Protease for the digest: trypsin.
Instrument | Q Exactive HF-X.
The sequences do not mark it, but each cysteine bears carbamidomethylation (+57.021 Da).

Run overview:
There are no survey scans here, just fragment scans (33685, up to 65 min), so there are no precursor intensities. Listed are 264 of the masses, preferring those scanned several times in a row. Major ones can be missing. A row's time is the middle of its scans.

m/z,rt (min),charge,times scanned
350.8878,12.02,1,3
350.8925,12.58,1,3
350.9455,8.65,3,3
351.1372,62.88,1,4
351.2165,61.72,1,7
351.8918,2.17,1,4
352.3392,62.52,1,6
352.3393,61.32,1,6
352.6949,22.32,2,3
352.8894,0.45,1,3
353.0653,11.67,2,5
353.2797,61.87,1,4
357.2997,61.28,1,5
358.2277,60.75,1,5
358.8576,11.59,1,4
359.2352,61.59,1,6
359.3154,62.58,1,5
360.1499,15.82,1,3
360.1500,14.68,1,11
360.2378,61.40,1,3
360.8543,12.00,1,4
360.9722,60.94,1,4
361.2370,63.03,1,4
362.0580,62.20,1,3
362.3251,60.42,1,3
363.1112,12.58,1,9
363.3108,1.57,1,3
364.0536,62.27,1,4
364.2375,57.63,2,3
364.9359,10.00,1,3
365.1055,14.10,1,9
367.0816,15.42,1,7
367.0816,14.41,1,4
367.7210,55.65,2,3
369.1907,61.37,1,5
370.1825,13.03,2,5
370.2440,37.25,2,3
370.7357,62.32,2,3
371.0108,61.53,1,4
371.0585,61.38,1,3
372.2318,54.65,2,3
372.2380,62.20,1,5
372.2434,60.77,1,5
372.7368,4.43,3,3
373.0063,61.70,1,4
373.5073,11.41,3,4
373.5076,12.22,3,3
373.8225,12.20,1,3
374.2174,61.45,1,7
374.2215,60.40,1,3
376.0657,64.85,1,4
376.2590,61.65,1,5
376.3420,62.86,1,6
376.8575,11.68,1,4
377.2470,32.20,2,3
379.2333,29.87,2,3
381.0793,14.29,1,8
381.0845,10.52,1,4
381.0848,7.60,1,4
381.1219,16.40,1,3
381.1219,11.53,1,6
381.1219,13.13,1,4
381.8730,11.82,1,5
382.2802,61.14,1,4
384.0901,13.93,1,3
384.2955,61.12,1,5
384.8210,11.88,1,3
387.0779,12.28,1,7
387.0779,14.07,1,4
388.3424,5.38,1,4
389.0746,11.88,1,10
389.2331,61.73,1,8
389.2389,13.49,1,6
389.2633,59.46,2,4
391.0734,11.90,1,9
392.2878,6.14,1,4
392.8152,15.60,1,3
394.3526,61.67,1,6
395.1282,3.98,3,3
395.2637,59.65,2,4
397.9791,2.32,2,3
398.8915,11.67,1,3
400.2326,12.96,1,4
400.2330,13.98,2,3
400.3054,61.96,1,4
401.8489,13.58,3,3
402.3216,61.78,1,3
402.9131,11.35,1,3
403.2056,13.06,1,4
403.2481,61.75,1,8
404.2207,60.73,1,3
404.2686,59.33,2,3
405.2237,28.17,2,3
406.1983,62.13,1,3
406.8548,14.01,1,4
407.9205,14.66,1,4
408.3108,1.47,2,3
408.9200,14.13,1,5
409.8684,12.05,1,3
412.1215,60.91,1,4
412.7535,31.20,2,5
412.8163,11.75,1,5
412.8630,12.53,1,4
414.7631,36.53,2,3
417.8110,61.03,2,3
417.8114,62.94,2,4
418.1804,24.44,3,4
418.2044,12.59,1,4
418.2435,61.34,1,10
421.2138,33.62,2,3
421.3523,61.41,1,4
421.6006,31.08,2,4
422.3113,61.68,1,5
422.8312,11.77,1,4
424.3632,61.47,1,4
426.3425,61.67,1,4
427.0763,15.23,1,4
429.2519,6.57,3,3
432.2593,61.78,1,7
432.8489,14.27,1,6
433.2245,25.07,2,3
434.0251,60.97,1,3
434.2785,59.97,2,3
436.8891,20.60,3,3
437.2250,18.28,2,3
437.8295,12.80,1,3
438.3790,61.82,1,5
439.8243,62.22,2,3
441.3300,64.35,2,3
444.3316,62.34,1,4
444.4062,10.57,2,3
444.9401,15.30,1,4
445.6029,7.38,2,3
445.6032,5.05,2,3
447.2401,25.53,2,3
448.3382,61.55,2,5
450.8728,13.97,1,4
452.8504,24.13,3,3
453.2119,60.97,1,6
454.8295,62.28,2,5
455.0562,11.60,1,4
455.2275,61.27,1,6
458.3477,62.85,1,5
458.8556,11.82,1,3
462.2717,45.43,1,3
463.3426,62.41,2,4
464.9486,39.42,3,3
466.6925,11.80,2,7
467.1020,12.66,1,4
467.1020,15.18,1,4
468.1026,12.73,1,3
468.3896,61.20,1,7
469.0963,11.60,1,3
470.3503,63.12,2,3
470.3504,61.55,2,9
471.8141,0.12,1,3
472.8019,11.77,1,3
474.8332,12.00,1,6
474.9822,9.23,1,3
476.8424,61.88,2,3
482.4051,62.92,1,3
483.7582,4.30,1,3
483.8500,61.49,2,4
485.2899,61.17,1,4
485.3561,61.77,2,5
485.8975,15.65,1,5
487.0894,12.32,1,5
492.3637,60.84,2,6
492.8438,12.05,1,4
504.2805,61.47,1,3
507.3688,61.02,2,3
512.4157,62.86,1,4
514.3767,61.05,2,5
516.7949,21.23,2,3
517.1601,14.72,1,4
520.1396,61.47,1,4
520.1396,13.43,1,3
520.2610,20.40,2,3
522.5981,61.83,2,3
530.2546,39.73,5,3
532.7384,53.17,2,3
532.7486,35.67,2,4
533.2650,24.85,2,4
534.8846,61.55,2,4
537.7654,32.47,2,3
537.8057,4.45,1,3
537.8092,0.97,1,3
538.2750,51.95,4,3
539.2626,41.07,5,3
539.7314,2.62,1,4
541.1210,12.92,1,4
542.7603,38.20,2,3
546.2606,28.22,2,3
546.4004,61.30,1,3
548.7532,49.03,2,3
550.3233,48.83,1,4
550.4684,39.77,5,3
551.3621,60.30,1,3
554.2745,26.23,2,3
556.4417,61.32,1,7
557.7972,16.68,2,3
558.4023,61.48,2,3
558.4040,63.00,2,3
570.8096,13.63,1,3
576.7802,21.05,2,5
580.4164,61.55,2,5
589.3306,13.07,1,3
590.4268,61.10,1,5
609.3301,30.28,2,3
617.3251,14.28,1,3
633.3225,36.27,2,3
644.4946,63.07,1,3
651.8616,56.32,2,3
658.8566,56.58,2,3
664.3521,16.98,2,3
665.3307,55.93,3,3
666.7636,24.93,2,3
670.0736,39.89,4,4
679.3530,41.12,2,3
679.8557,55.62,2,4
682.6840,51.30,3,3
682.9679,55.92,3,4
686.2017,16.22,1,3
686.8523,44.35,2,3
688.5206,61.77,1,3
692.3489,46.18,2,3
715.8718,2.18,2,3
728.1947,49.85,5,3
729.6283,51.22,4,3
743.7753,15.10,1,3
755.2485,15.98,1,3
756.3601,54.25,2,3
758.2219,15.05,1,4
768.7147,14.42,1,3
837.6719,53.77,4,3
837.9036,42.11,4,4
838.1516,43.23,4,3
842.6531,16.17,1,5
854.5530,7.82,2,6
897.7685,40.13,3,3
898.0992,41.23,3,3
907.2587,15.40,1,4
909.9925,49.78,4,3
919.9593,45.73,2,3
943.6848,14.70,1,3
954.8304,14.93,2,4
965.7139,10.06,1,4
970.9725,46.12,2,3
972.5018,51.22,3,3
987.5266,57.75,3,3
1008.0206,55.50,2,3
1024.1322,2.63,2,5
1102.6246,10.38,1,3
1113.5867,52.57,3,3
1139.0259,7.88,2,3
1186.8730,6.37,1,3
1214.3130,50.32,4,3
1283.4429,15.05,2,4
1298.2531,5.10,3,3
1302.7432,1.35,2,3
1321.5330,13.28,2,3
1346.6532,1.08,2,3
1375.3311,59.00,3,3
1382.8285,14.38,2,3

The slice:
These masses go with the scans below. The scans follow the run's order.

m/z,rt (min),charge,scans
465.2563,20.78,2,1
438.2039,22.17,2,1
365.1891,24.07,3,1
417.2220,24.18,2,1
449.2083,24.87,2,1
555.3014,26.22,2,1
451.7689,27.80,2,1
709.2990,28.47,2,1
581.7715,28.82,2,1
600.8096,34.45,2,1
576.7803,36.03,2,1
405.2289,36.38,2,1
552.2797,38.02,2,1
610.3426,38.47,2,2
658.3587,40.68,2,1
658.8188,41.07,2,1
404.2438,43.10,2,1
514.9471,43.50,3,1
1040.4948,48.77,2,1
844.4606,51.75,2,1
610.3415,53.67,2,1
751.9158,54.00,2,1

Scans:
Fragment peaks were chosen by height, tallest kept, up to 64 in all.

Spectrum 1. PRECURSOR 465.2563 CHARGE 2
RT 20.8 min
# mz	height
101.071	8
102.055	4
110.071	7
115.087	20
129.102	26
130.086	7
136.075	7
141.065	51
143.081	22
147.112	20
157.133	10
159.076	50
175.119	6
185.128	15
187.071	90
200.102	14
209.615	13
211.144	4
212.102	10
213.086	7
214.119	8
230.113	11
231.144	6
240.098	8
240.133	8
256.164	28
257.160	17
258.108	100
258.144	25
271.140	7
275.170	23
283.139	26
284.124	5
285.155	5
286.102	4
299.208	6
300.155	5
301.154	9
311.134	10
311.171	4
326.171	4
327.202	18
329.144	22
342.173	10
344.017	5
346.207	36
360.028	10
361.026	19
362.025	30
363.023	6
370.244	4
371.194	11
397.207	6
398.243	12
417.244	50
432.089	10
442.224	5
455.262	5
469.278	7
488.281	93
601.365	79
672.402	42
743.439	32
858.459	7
Match: ADAALAAAQK
Probability correct: 75%
Also possible: something unlisted (prob. 25%)
Peak identities:
Q immonium	101.071
int AA-28	115.087
y1-18	129.102
y1-17	130.086
int AA	143.081
y1	147.112
int AL-28	157.133
a2	159.076
int AL	185.128
b2	187.071
int AQ	200.102
int AAA	214.119
a3	230.113
b3-18	240.098
int AAL	256.164
y2-18	257.160
b3	258.108
y2-17	258.144
int AAQ	271.140
y2	275.170
b4-18	311.134
int AALA	327.202
b4	329.144
int AAAQ	342.173
y3	346.207
int DAAL	371.194
y4	417.244
b5	442.224
y5	488.281
y6	601.365
y7	672.402
y8	743.439
y9	858.459

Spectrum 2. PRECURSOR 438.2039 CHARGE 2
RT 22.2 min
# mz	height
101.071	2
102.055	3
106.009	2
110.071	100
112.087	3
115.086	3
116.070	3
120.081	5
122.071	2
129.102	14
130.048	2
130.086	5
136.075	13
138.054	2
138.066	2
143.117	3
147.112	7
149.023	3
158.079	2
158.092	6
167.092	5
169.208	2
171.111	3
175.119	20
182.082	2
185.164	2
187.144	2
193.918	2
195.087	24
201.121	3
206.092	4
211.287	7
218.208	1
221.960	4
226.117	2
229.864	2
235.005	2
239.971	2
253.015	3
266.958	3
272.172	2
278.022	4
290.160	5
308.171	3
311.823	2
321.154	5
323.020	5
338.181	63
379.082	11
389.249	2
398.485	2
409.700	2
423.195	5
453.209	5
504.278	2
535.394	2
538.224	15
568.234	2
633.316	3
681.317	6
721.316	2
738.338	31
Match: HAVDDYR
Probability correct: 40%
Also possible: AHVDDYR (prob. 30%); something unlisted (prob. 30%)
Peak identities, assuming the first:
H immonium	110.071
R-17 immonium	112.087
Y immonium	136.075
int AV-28	143.117
y1-17	158.092
int AV	171.111
y1	175.119
b3-18	290.160
b3	308.171
y2-17	321.154
y2	338.181
b4	423.195
y3	453.209
b5	538.224
y4	568.234
y6-17	721.316
y6	738.338

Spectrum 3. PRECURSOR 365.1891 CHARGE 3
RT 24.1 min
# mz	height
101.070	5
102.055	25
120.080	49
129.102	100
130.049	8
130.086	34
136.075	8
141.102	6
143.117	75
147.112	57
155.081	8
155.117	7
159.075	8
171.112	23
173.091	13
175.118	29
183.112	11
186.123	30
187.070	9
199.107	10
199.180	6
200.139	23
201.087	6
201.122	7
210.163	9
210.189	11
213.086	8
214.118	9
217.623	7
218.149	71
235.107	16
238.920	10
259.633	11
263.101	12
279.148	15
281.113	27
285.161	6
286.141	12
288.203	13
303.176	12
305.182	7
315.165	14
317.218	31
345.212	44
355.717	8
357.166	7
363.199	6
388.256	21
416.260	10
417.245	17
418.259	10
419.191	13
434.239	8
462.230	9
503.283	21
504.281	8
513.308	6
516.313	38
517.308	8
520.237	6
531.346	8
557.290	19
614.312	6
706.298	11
Match: AKDFEDAVAK
Probability correct: 99%
Also possible: -
Peak identities:
E immonium	102.055
F immonium	120.080
y1-18	129.102
y1-17	130.086
y1	147.112
b2-17	183.112
b2	200.139
y2-17	201.122
y2	218.149
int DAV	286.141
b3	315.165
y3	317.218
y4	388.256
a4	434.239
b4	462.230
y5	503.283
int KDFE	520.237
y6-18	614.312
b6	706.298

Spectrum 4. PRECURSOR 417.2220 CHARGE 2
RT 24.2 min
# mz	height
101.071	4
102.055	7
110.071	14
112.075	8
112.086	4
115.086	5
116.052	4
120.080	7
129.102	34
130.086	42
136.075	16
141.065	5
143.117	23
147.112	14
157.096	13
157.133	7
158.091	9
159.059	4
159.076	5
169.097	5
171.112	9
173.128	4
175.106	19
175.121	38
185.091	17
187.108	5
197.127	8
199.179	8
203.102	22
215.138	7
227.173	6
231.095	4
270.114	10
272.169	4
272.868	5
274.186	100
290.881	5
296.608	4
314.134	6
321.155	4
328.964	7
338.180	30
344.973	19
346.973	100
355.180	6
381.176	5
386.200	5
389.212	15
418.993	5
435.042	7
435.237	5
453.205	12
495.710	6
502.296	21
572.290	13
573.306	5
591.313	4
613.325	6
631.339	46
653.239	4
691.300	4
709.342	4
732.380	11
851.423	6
Match: TTEIDVR
Probability correct: 99%
Also possible: -
Peak identities:
E immonium	102.055
R-17 immonium	112.086
y1-17	158.091
a2	175.106
y1	175.121
b2-18	185.091
b2	203.102
y2	274.186
b3-18	314.134
y3	389.212
y4	502.296
y5-18	613.325
y5	631.339
y6	732.380

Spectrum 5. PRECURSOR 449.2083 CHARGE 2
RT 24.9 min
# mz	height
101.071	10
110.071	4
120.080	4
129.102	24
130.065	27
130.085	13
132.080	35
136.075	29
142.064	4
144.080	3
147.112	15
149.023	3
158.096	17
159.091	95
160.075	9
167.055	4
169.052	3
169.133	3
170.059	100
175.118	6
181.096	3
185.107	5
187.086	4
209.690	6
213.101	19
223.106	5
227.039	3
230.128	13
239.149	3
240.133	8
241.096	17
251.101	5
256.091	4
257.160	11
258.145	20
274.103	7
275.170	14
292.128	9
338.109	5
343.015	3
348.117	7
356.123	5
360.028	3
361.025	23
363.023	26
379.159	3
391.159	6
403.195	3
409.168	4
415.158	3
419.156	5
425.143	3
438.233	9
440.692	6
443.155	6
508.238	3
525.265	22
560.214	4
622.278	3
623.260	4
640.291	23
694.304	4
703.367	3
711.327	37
Match: WADSYQK
Probability correct: 99%
Also possible: -
Peak identities:
Q immonium	101.071
y1-18	129.102
y1-17	130.085
Y immonium	136.075
y1	147.112
W immonium	159.091
a2	230.128
int ADS-18	256.091
y2-18	257.160
y2-17	258.145
int ADS	274.103
y2	275.170
int SYQ	379.159
y3	438.233
parent-17^2+	440.692
y4-17	508.238
y4	525.265
y5-18	622.278
y5-17	623.260
y5	640.291
y6-17	694.304
y6	711.327

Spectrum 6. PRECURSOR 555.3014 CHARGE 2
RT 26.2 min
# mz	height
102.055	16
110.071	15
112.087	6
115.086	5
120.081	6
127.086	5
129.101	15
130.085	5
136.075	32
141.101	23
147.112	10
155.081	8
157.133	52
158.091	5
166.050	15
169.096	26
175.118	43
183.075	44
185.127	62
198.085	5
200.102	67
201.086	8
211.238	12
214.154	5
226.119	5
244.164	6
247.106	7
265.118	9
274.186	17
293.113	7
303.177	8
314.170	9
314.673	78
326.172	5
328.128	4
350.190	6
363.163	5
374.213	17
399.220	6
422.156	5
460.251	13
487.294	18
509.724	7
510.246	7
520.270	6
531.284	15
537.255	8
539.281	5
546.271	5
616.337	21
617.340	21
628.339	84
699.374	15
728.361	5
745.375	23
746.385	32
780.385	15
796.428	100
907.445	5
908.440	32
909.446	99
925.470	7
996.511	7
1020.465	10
Match: LAEPAPAGEVR
Probability correct: 99%
Also possible: -
Peak identities:
E immonium	102.055
R-17 immonium	112.087
int PA-28	141.101
a2	157.133
y1-17	158.091
int PA	169.096
y1	175.118
int AE-18	183.075
b2	185.127
int AE	201.086
int PAG	226.119
y2	274.186
b3	314.170
y6^2+	314.673
y7^2+	350.190
y4	460.251
y5	531.284
y6	628.339
y7	699.374
y8	796.428
y9-17	908.440
y9	925.470
y10	996.511
Probably co-isolated: AQYEEIAQR (2+, m/z 554.28): b2 200.102, y2 303.177, b3 363.163, y3 374.213, y4 487.294, y5 616.337, y6 745.375

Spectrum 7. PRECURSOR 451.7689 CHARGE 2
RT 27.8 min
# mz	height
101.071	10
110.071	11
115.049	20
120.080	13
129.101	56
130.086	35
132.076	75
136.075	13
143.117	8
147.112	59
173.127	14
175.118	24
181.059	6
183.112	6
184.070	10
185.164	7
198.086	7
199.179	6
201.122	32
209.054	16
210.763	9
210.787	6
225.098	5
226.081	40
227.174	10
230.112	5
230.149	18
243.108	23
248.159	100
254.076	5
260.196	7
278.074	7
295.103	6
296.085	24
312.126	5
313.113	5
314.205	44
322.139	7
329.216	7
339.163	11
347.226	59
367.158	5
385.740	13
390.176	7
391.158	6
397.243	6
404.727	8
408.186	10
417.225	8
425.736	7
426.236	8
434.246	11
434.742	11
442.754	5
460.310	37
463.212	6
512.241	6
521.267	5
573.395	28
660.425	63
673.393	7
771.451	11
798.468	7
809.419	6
Match: NQSLLVTK
Probability correct: 99%
Also possible: -
Peak identities:
Q immonium	101.071
y1-18	129.101
y1-17	130.086
y1	147.112
int SL-28	173.127
int SL-18	183.112
int LL-28	199.179
int SL	201.122
b2-18	225.098
b2-17	226.081
int LL	227.174
y2-18	230.149
b2	243.108
y2	248.159
b3-18	312.126
b3-17	313.113
int SLL	314.205
y3-18	329.216
y3	347.226
y7-18^2+	385.740
y4	460.310
y5	573.395
y6	660.425
y7-17	771.451

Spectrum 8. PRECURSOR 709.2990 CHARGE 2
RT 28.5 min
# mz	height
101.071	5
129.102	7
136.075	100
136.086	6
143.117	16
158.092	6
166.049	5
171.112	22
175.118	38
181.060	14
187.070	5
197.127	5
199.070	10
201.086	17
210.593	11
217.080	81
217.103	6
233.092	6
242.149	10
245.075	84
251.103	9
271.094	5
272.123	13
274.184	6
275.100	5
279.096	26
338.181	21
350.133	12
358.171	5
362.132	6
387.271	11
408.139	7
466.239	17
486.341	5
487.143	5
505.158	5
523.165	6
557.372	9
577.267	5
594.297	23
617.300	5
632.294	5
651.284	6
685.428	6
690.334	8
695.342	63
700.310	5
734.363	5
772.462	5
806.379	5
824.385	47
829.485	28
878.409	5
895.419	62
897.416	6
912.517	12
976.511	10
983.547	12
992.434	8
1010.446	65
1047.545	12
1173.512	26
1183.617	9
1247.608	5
Match: DEYDAETQQYR
Probability correct: 99%
Also possible: -
Peak identities:
Q immonium	101.071
Y immonium	136.075
y1-17	158.092
y1	175.118
int DA	187.070
int AE	201.086
a2	217.080
b2	245.075
int YD-28	251.103
int YD	279.096
y2	338.181
int YDA	350.133
int TQQ	358.171
b3	408.139
y3	466.239
b4-18	505.158
b4	523.165
y4-17	577.267
y4	594.297
y5	695.342
y6-18	806.379
y6	824.385
y7	895.419
y8-18	992.434
y8	1010.446
y9	1173.512
Probably co-isolated: AVAEAM[+15.9949]GSQAVIVR (2+, m/z 709.38): b2 171.112, b3 242.149, y2 274.184, y3 387.271, y4 486.341, y5 557.372, y6 685.428, y7 772.462, y8 829.485

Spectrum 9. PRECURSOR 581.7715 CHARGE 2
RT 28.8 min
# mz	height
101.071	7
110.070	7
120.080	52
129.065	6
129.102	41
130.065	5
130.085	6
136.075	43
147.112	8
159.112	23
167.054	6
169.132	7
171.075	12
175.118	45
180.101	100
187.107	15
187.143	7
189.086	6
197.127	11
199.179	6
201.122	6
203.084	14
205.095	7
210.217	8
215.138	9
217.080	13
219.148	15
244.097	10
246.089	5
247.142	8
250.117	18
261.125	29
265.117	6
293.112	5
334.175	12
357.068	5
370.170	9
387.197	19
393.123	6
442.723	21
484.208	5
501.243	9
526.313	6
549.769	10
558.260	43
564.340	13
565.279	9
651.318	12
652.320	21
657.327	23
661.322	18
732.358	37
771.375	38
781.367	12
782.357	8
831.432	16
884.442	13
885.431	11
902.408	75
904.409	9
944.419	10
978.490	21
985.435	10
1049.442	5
Match: IM[+15.9949]MNVGNPDR
Probability correct: 99%
Also possible: -
Peak identities:
y1	175.118
b2-64	197.127
b2	261.125
y3-17	370.170
y3	387.197
int M[+15.9949]MN	393.123
y4-17	484.208
y4	501.243
parent-64^2+	549.769
y5	558.260
y6	657.327
y7	771.375
y8	902.408
y9	1049.442

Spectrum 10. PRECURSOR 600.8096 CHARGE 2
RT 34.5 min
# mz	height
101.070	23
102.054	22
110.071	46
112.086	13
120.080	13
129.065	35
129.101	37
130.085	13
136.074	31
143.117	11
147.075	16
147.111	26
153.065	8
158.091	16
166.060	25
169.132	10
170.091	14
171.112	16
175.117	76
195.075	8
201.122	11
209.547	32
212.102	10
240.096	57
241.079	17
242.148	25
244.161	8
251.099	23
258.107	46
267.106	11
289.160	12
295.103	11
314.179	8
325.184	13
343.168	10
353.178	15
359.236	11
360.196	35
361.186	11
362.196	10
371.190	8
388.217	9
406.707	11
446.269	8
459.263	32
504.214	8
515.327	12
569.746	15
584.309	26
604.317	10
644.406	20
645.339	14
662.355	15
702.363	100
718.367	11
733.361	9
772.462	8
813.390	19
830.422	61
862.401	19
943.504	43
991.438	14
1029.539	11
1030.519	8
Match: EQIQGWVANR
Probability correct: 99%
Also possible: -
Peak identities:
Q immonium	101.070
a1	102.054
R-17 immonium	112.086
int VA-28	143.117
y1-17	158.091
int VA	171.112
y1	175.117
b2-18	240.096
b2-17	241.079
int QI	242.148
b2	258.107
y2	289.160
y3-17	343.168
b3-18	353.178
y3	360.196
b3	371.190
y4	459.263
y5	645.339
y6	702.363
y7-17	813.390
y7	830.422
y8	943.504

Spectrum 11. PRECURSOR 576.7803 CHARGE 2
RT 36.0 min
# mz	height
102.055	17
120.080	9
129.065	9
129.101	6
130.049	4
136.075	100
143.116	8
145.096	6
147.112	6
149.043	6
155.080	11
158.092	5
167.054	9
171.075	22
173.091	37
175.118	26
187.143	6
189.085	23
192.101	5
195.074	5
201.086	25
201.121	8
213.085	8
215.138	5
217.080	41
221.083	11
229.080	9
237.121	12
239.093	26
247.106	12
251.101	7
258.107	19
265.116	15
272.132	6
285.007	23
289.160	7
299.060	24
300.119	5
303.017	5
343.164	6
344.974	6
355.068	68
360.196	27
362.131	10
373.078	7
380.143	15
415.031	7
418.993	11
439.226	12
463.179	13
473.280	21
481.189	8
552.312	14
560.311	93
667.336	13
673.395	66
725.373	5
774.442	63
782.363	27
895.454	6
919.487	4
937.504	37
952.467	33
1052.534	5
Match: AEGLDDITYR
Probability correct: 99%
Also possible: -
Peak identities:
E immonium	102.055
Y immonium	136.075
y1-17	158.092
a2	173.091
y1	175.118
b2	201.086
b3	258.107
y3	439.226
y4	552.312
y5	667.336
y6	782.363
y7	895.454
y8	952.467

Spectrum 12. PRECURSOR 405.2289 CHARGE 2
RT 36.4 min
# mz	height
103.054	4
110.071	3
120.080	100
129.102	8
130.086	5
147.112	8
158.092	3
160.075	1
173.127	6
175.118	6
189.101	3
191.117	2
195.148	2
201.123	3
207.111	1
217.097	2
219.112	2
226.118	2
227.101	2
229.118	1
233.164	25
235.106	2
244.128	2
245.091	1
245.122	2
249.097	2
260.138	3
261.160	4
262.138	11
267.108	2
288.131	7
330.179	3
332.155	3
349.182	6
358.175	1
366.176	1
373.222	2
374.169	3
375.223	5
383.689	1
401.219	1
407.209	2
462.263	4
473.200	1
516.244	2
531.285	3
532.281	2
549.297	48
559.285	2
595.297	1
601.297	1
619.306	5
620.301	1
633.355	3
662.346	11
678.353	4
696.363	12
Match: LFSLSSR
Probability correct: 98%
Also possible: -
Peak identities:
F immonium	120.080
y1-17	158.092
int SL-28	173.127
y1	175.118
int SL	201.123
int FS-28	207.111
int FS-18	217.097
a2	233.164
int FS	235.106
y2-17	245.122
b2	261.160
b3-18	330.179
y3-17	332.155
y3	349.182
y4	462.263
y5-18	531.285
y5	549.297
y6-18	678.353
y6	696.363

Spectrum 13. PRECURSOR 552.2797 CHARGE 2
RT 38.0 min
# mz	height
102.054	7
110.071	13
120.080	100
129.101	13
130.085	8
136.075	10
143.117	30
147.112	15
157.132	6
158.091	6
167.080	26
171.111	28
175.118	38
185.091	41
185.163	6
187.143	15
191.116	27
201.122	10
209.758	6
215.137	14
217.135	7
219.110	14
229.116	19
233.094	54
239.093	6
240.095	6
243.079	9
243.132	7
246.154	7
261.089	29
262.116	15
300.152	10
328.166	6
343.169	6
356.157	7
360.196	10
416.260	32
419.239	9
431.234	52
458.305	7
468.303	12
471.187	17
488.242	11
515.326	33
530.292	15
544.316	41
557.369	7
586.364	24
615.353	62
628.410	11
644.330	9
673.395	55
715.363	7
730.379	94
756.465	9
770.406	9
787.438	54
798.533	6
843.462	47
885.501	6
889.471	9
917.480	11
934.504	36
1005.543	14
Match: EMIDALANAR
Probability correct: 50%
Also possible: EMLDALANAR (prob. 50%)
Peak identities, assuming the first:
a1	102.054
y1-17	158.091
y1	175.118
a2	233.094
b2-18	243.079
y2	246.154
b2	261.089
int IDA	300.152
y3-17	343.169
y3	360.196
y4	431.234
b4-18	471.187
y5	544.316
y6	615.353
y7	730.379
y8	843.462

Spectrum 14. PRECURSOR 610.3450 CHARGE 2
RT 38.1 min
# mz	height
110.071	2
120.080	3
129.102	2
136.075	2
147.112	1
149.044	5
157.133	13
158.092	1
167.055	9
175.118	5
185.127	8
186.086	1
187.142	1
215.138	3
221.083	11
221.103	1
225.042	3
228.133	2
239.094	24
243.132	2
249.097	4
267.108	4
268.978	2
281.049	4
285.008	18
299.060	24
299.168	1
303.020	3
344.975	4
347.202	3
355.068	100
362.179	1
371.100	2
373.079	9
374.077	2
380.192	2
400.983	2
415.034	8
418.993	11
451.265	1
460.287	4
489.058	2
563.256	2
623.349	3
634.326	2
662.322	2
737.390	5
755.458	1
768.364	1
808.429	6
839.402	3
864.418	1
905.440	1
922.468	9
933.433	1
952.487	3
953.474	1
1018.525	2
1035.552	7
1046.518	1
Match: AILNANYIATR
Probability correct: 99%
Also possible: -
Peak identities:
Y immonium	136.075
a2	157.133
y1-17	158.092
y1	175.118
b2	185.127
y3	347.202
y4	460.287
y5	623.349
y6	737.390
y7	808.429
y8-17	905.440
y8	922.468
y9-17	1018.525
y9	1035.552

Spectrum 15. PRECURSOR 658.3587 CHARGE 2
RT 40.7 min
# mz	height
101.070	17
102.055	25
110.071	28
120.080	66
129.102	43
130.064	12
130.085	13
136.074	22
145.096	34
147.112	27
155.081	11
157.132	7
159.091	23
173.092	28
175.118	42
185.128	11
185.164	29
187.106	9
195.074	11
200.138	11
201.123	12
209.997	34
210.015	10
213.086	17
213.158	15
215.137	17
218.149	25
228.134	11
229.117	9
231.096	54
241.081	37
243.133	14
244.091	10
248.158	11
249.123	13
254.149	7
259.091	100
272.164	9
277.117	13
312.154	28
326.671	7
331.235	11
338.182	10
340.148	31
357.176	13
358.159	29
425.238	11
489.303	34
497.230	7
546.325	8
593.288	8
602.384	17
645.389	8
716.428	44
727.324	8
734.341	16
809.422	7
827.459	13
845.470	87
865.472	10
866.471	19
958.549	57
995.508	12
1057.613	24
Match: EEVIENLGTIAK
Probability correct: 99%
Also possible: -
Peak identities:
a1	102.055
y1-18	129.102
y1-17	130.085
y1	147.112
int IA-28	157.132
int IA	185.128
int VI-28	185.164
y2-18	200.138
y2-17	201.123
int VI	213.158
int TI	215.137
y2	218.149
int NL	228.134
int EV	229.117
a2	231.096
b2-18	241.081
int IE	243.133
int EN	244.091
b2	259.091
y3	331.235
b3-18	340.148
int IEN	357.176
b3	358.159
y5	489.303
y6	602.384
y7	716.428
y8-18	827.459
y8	845.470
y9	958.549
y10	1057.613

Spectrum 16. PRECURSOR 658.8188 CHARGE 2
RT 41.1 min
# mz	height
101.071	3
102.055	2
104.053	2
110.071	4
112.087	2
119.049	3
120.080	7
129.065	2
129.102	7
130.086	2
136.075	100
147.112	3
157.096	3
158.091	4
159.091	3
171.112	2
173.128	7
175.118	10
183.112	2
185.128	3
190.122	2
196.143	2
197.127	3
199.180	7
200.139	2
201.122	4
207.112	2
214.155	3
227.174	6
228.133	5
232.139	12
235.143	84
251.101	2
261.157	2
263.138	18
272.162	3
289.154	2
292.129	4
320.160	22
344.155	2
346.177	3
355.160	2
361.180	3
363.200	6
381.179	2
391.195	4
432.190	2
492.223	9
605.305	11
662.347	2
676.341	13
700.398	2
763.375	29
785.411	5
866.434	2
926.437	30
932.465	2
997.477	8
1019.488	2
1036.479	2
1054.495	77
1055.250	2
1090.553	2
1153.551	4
Match: YVGAYSALMEGR
Probability correct: 99%
Also possible: -
Peak identities:
int GA-28	101.071
E immonium	102.055
M immonium	104.053
R-17 immonium	112.087
int GA	129.065
int VG-28	129.102
Y immonium	136.075
int VG	157.096
y1-17	158.091
y1	175.118
int AL	185.128
int VGA	228.133
y2	232.139
a2	235.143
int YS	251.101
b2	263.138
int SAL	272.162
int GAY	292.129
b3	320.160
y3-17	344.155
y3	361.180
a4	363.200
b4	391.195
y4	492.223
y5	605.305
y6	676.341
y7	763.375
y8	926.437
y9	997.477
y10-18	1036.479
y10	1054.495

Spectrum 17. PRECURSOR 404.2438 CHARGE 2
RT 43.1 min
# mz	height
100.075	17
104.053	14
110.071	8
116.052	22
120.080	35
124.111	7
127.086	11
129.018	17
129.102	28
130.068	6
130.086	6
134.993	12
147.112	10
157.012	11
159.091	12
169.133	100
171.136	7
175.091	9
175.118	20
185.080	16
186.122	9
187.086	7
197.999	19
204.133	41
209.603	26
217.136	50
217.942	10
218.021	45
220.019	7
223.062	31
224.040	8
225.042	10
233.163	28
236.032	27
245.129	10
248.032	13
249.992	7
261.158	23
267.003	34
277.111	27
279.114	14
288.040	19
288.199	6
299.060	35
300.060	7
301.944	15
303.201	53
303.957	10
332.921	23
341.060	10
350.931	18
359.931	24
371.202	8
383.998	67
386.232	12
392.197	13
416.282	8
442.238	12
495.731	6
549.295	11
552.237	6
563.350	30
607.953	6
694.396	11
Match: LMFIVGK
Probability correct: 99%
Also possible: -
Peak identities:
M immonium	104.053
F immonium	120.080
y1-18	129.102
y1-17	130.086
y1	147.112
y2-18	186.122
y2	204.133
a2	217.136
b2	245.129
y3	303.201
b3	392.197
y4	416.282
y5	563.350
y6	694.396

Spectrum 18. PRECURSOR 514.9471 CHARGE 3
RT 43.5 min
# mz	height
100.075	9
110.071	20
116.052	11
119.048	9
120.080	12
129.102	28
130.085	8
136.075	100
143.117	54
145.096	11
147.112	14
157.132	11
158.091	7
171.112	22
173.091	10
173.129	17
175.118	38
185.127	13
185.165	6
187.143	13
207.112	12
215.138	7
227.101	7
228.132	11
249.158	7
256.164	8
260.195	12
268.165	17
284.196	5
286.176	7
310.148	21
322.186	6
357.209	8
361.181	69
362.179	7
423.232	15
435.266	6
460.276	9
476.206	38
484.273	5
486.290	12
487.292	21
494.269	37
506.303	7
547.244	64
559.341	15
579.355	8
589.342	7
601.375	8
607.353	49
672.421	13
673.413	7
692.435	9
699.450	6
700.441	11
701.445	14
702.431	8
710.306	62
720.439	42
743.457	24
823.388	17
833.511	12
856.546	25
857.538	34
Match: TAHIALLLYADGER
Probability correct: 99%
Also possible: -
Peak identities:
H immonium	110.071
Y immonium	136.075
a2	145.096
int IA-28	157.132
y1-17	158.091
b2	173.091
y1	175.118
int IA	185.127
b3	310.148
int AHI	322.186
y3	361.181
b4	423.232
int HIAL	435.266
y4	476.206
b5	494.269
y5	547.244
a6	579.355
b6-18	589.342
b6	607.353
b7-18	702.431
y6	710.306
b7	720.439
y7	823.388
b8	833.511

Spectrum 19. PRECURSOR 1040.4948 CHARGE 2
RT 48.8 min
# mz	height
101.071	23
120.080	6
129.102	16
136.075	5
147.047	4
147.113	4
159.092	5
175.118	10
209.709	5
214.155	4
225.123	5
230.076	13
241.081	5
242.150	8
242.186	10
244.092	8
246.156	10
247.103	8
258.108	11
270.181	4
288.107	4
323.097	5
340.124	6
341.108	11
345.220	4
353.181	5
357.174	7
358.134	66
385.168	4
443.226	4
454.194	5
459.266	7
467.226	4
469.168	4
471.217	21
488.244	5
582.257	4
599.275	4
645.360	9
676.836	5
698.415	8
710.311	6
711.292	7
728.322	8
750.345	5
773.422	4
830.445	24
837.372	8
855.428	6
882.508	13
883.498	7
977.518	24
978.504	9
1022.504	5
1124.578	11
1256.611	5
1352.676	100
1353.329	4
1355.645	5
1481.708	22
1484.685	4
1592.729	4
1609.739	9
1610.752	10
Match: NDQLQEPMFFGQSVNVAR
Probability correct: 99%
Also possible: -
Peak identities:
Q immonium	101.071
F immonium	120.080
y1	175.118
int QL-28	214.155
b2	230.076
int QL	242.150
int DQ	244.092
y2	246.156
int QE	258.108
b3-18	340.124
b3-17	341.108
y3	345.220
int DQL	357.174
b3	358.134
a4	443.226
b4-17	454.194
y4	459.266
b4	471.217
b5-17	582.257
b5	599.275
y6	645.360
y12^2+	676.836
b6-18	710.311
b6-17	711.292
b6	728.322
y7	773.422
y8	830.445
y9	977.518
y10	1124.578
y12	1352.676
y13	1481.708
y14-17	1592.729

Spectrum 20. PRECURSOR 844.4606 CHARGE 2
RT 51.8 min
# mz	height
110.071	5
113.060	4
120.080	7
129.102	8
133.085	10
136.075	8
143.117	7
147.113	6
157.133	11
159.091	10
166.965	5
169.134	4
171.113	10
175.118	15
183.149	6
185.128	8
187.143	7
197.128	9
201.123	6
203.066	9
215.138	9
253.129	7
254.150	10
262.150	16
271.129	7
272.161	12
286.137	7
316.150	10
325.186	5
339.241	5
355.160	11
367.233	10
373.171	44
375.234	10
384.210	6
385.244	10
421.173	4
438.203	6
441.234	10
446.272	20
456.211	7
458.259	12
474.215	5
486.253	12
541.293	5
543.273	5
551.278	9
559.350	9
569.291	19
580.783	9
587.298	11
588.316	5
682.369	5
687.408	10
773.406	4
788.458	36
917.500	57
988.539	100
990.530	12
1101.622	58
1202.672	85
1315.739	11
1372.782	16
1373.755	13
Match: SDIGLTLAETQIALSR
Probability correct: 90%
Also possible: -
Peak identities:
int IG-28	143.117
int LA-28	157.133
int IG	171.113
y1	175.118
int LA	185.128
int LT-28	187.143
int LT-18	197.128
int LS	201.123
b2	203.066
int LT	215.138
int GLT-18	254.150
y2	262.150
int GLT	272.161
int DIG	286.137
b3	316.150
b4-18	355.160
b4	373.171
y3	375.234
int IGLT	385.244
y4	446.272
a5	458.259
b5	486.253
y5	559.350
b6-18	569.291
b6	587.298
b7-18	682.369
y6	687.408
y7	788.458
y8	917.500
y9	988.539
y10	1101.622
y11	1202.672
y12	1315.739
y13	1372.782

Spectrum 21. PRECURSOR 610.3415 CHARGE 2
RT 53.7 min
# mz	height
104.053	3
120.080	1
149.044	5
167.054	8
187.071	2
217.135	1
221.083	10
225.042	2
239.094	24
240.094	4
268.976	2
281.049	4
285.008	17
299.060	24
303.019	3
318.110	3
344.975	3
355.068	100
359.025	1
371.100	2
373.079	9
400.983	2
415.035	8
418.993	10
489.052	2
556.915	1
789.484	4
Match: GEMIPLATFIK
Probability correct: 90%
Also possible: -
Peak identities:
M immonium	104.053
F immonium	120.080
b2	187.071
b3	318.110
y7	789.484

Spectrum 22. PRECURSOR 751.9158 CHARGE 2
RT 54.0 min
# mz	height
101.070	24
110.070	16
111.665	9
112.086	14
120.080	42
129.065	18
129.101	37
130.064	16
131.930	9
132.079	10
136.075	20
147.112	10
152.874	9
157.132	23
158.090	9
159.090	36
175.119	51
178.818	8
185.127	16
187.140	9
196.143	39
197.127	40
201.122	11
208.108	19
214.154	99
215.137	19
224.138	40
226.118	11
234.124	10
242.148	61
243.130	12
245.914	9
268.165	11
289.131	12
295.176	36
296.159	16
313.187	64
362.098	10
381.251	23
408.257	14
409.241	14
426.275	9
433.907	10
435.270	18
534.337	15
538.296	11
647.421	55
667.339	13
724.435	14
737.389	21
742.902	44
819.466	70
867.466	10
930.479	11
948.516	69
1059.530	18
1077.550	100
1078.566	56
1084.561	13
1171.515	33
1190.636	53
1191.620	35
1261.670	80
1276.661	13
Match: QLAIEEGDLVLFR
Probability correct: 99%
Also possible: -
Peak identities:
a1	101.070
R-17 immonium	112.086
F immonium	120.080
int LA-28	157.132
y1-17	158.090
y1	175.119
int LA	185.127
a2	214.154
b2-18	224.138
b2	242.148
b3-18	295.176
b3-17	296.159
b3	313.187
b4-18	408.257
b4-17	409.241
b4	426.275
y3	435.270
y4	534.337
y5	647.421
b6-17	667.339
parent-18^2+	742.902
y7	819.466
y8	948.516
y9-18	1059.530
y9	1077.550
y10	1190.636
y11	1261.670

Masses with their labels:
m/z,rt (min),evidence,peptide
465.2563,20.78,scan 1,ADAALAAAQK (uncertain)
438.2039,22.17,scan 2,HAVDDYR (only a guess)
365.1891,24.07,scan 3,AKDFEDAVAK
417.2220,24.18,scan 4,TTEIDVR
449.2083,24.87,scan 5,WADSYQK
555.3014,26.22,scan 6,LAEPAPAGEVR
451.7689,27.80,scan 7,NQSLLVTK
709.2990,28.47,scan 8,DEYDAETQQYR
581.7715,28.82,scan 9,IM[+15.9949]MNVGNPDR
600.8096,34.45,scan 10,EQIQGWVANR
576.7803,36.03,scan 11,AEGLDDITYR
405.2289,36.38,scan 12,LFSLSSR
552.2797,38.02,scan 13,EMIDALANAR (I or L uncertain)
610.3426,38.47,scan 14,AILNANYIATR
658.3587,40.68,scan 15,EEVIENLGTIAK
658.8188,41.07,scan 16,YVGAYSALMEGR
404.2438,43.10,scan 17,LMFIVGK
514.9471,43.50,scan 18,TAHIALLLYADGER
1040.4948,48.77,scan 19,NDQLQEPMFFGQSVNVAR
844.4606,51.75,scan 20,SDIGLTLAETQIALSR
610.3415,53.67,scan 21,GEMIPLATFIK
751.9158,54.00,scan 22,QLAIEEGDLVLFR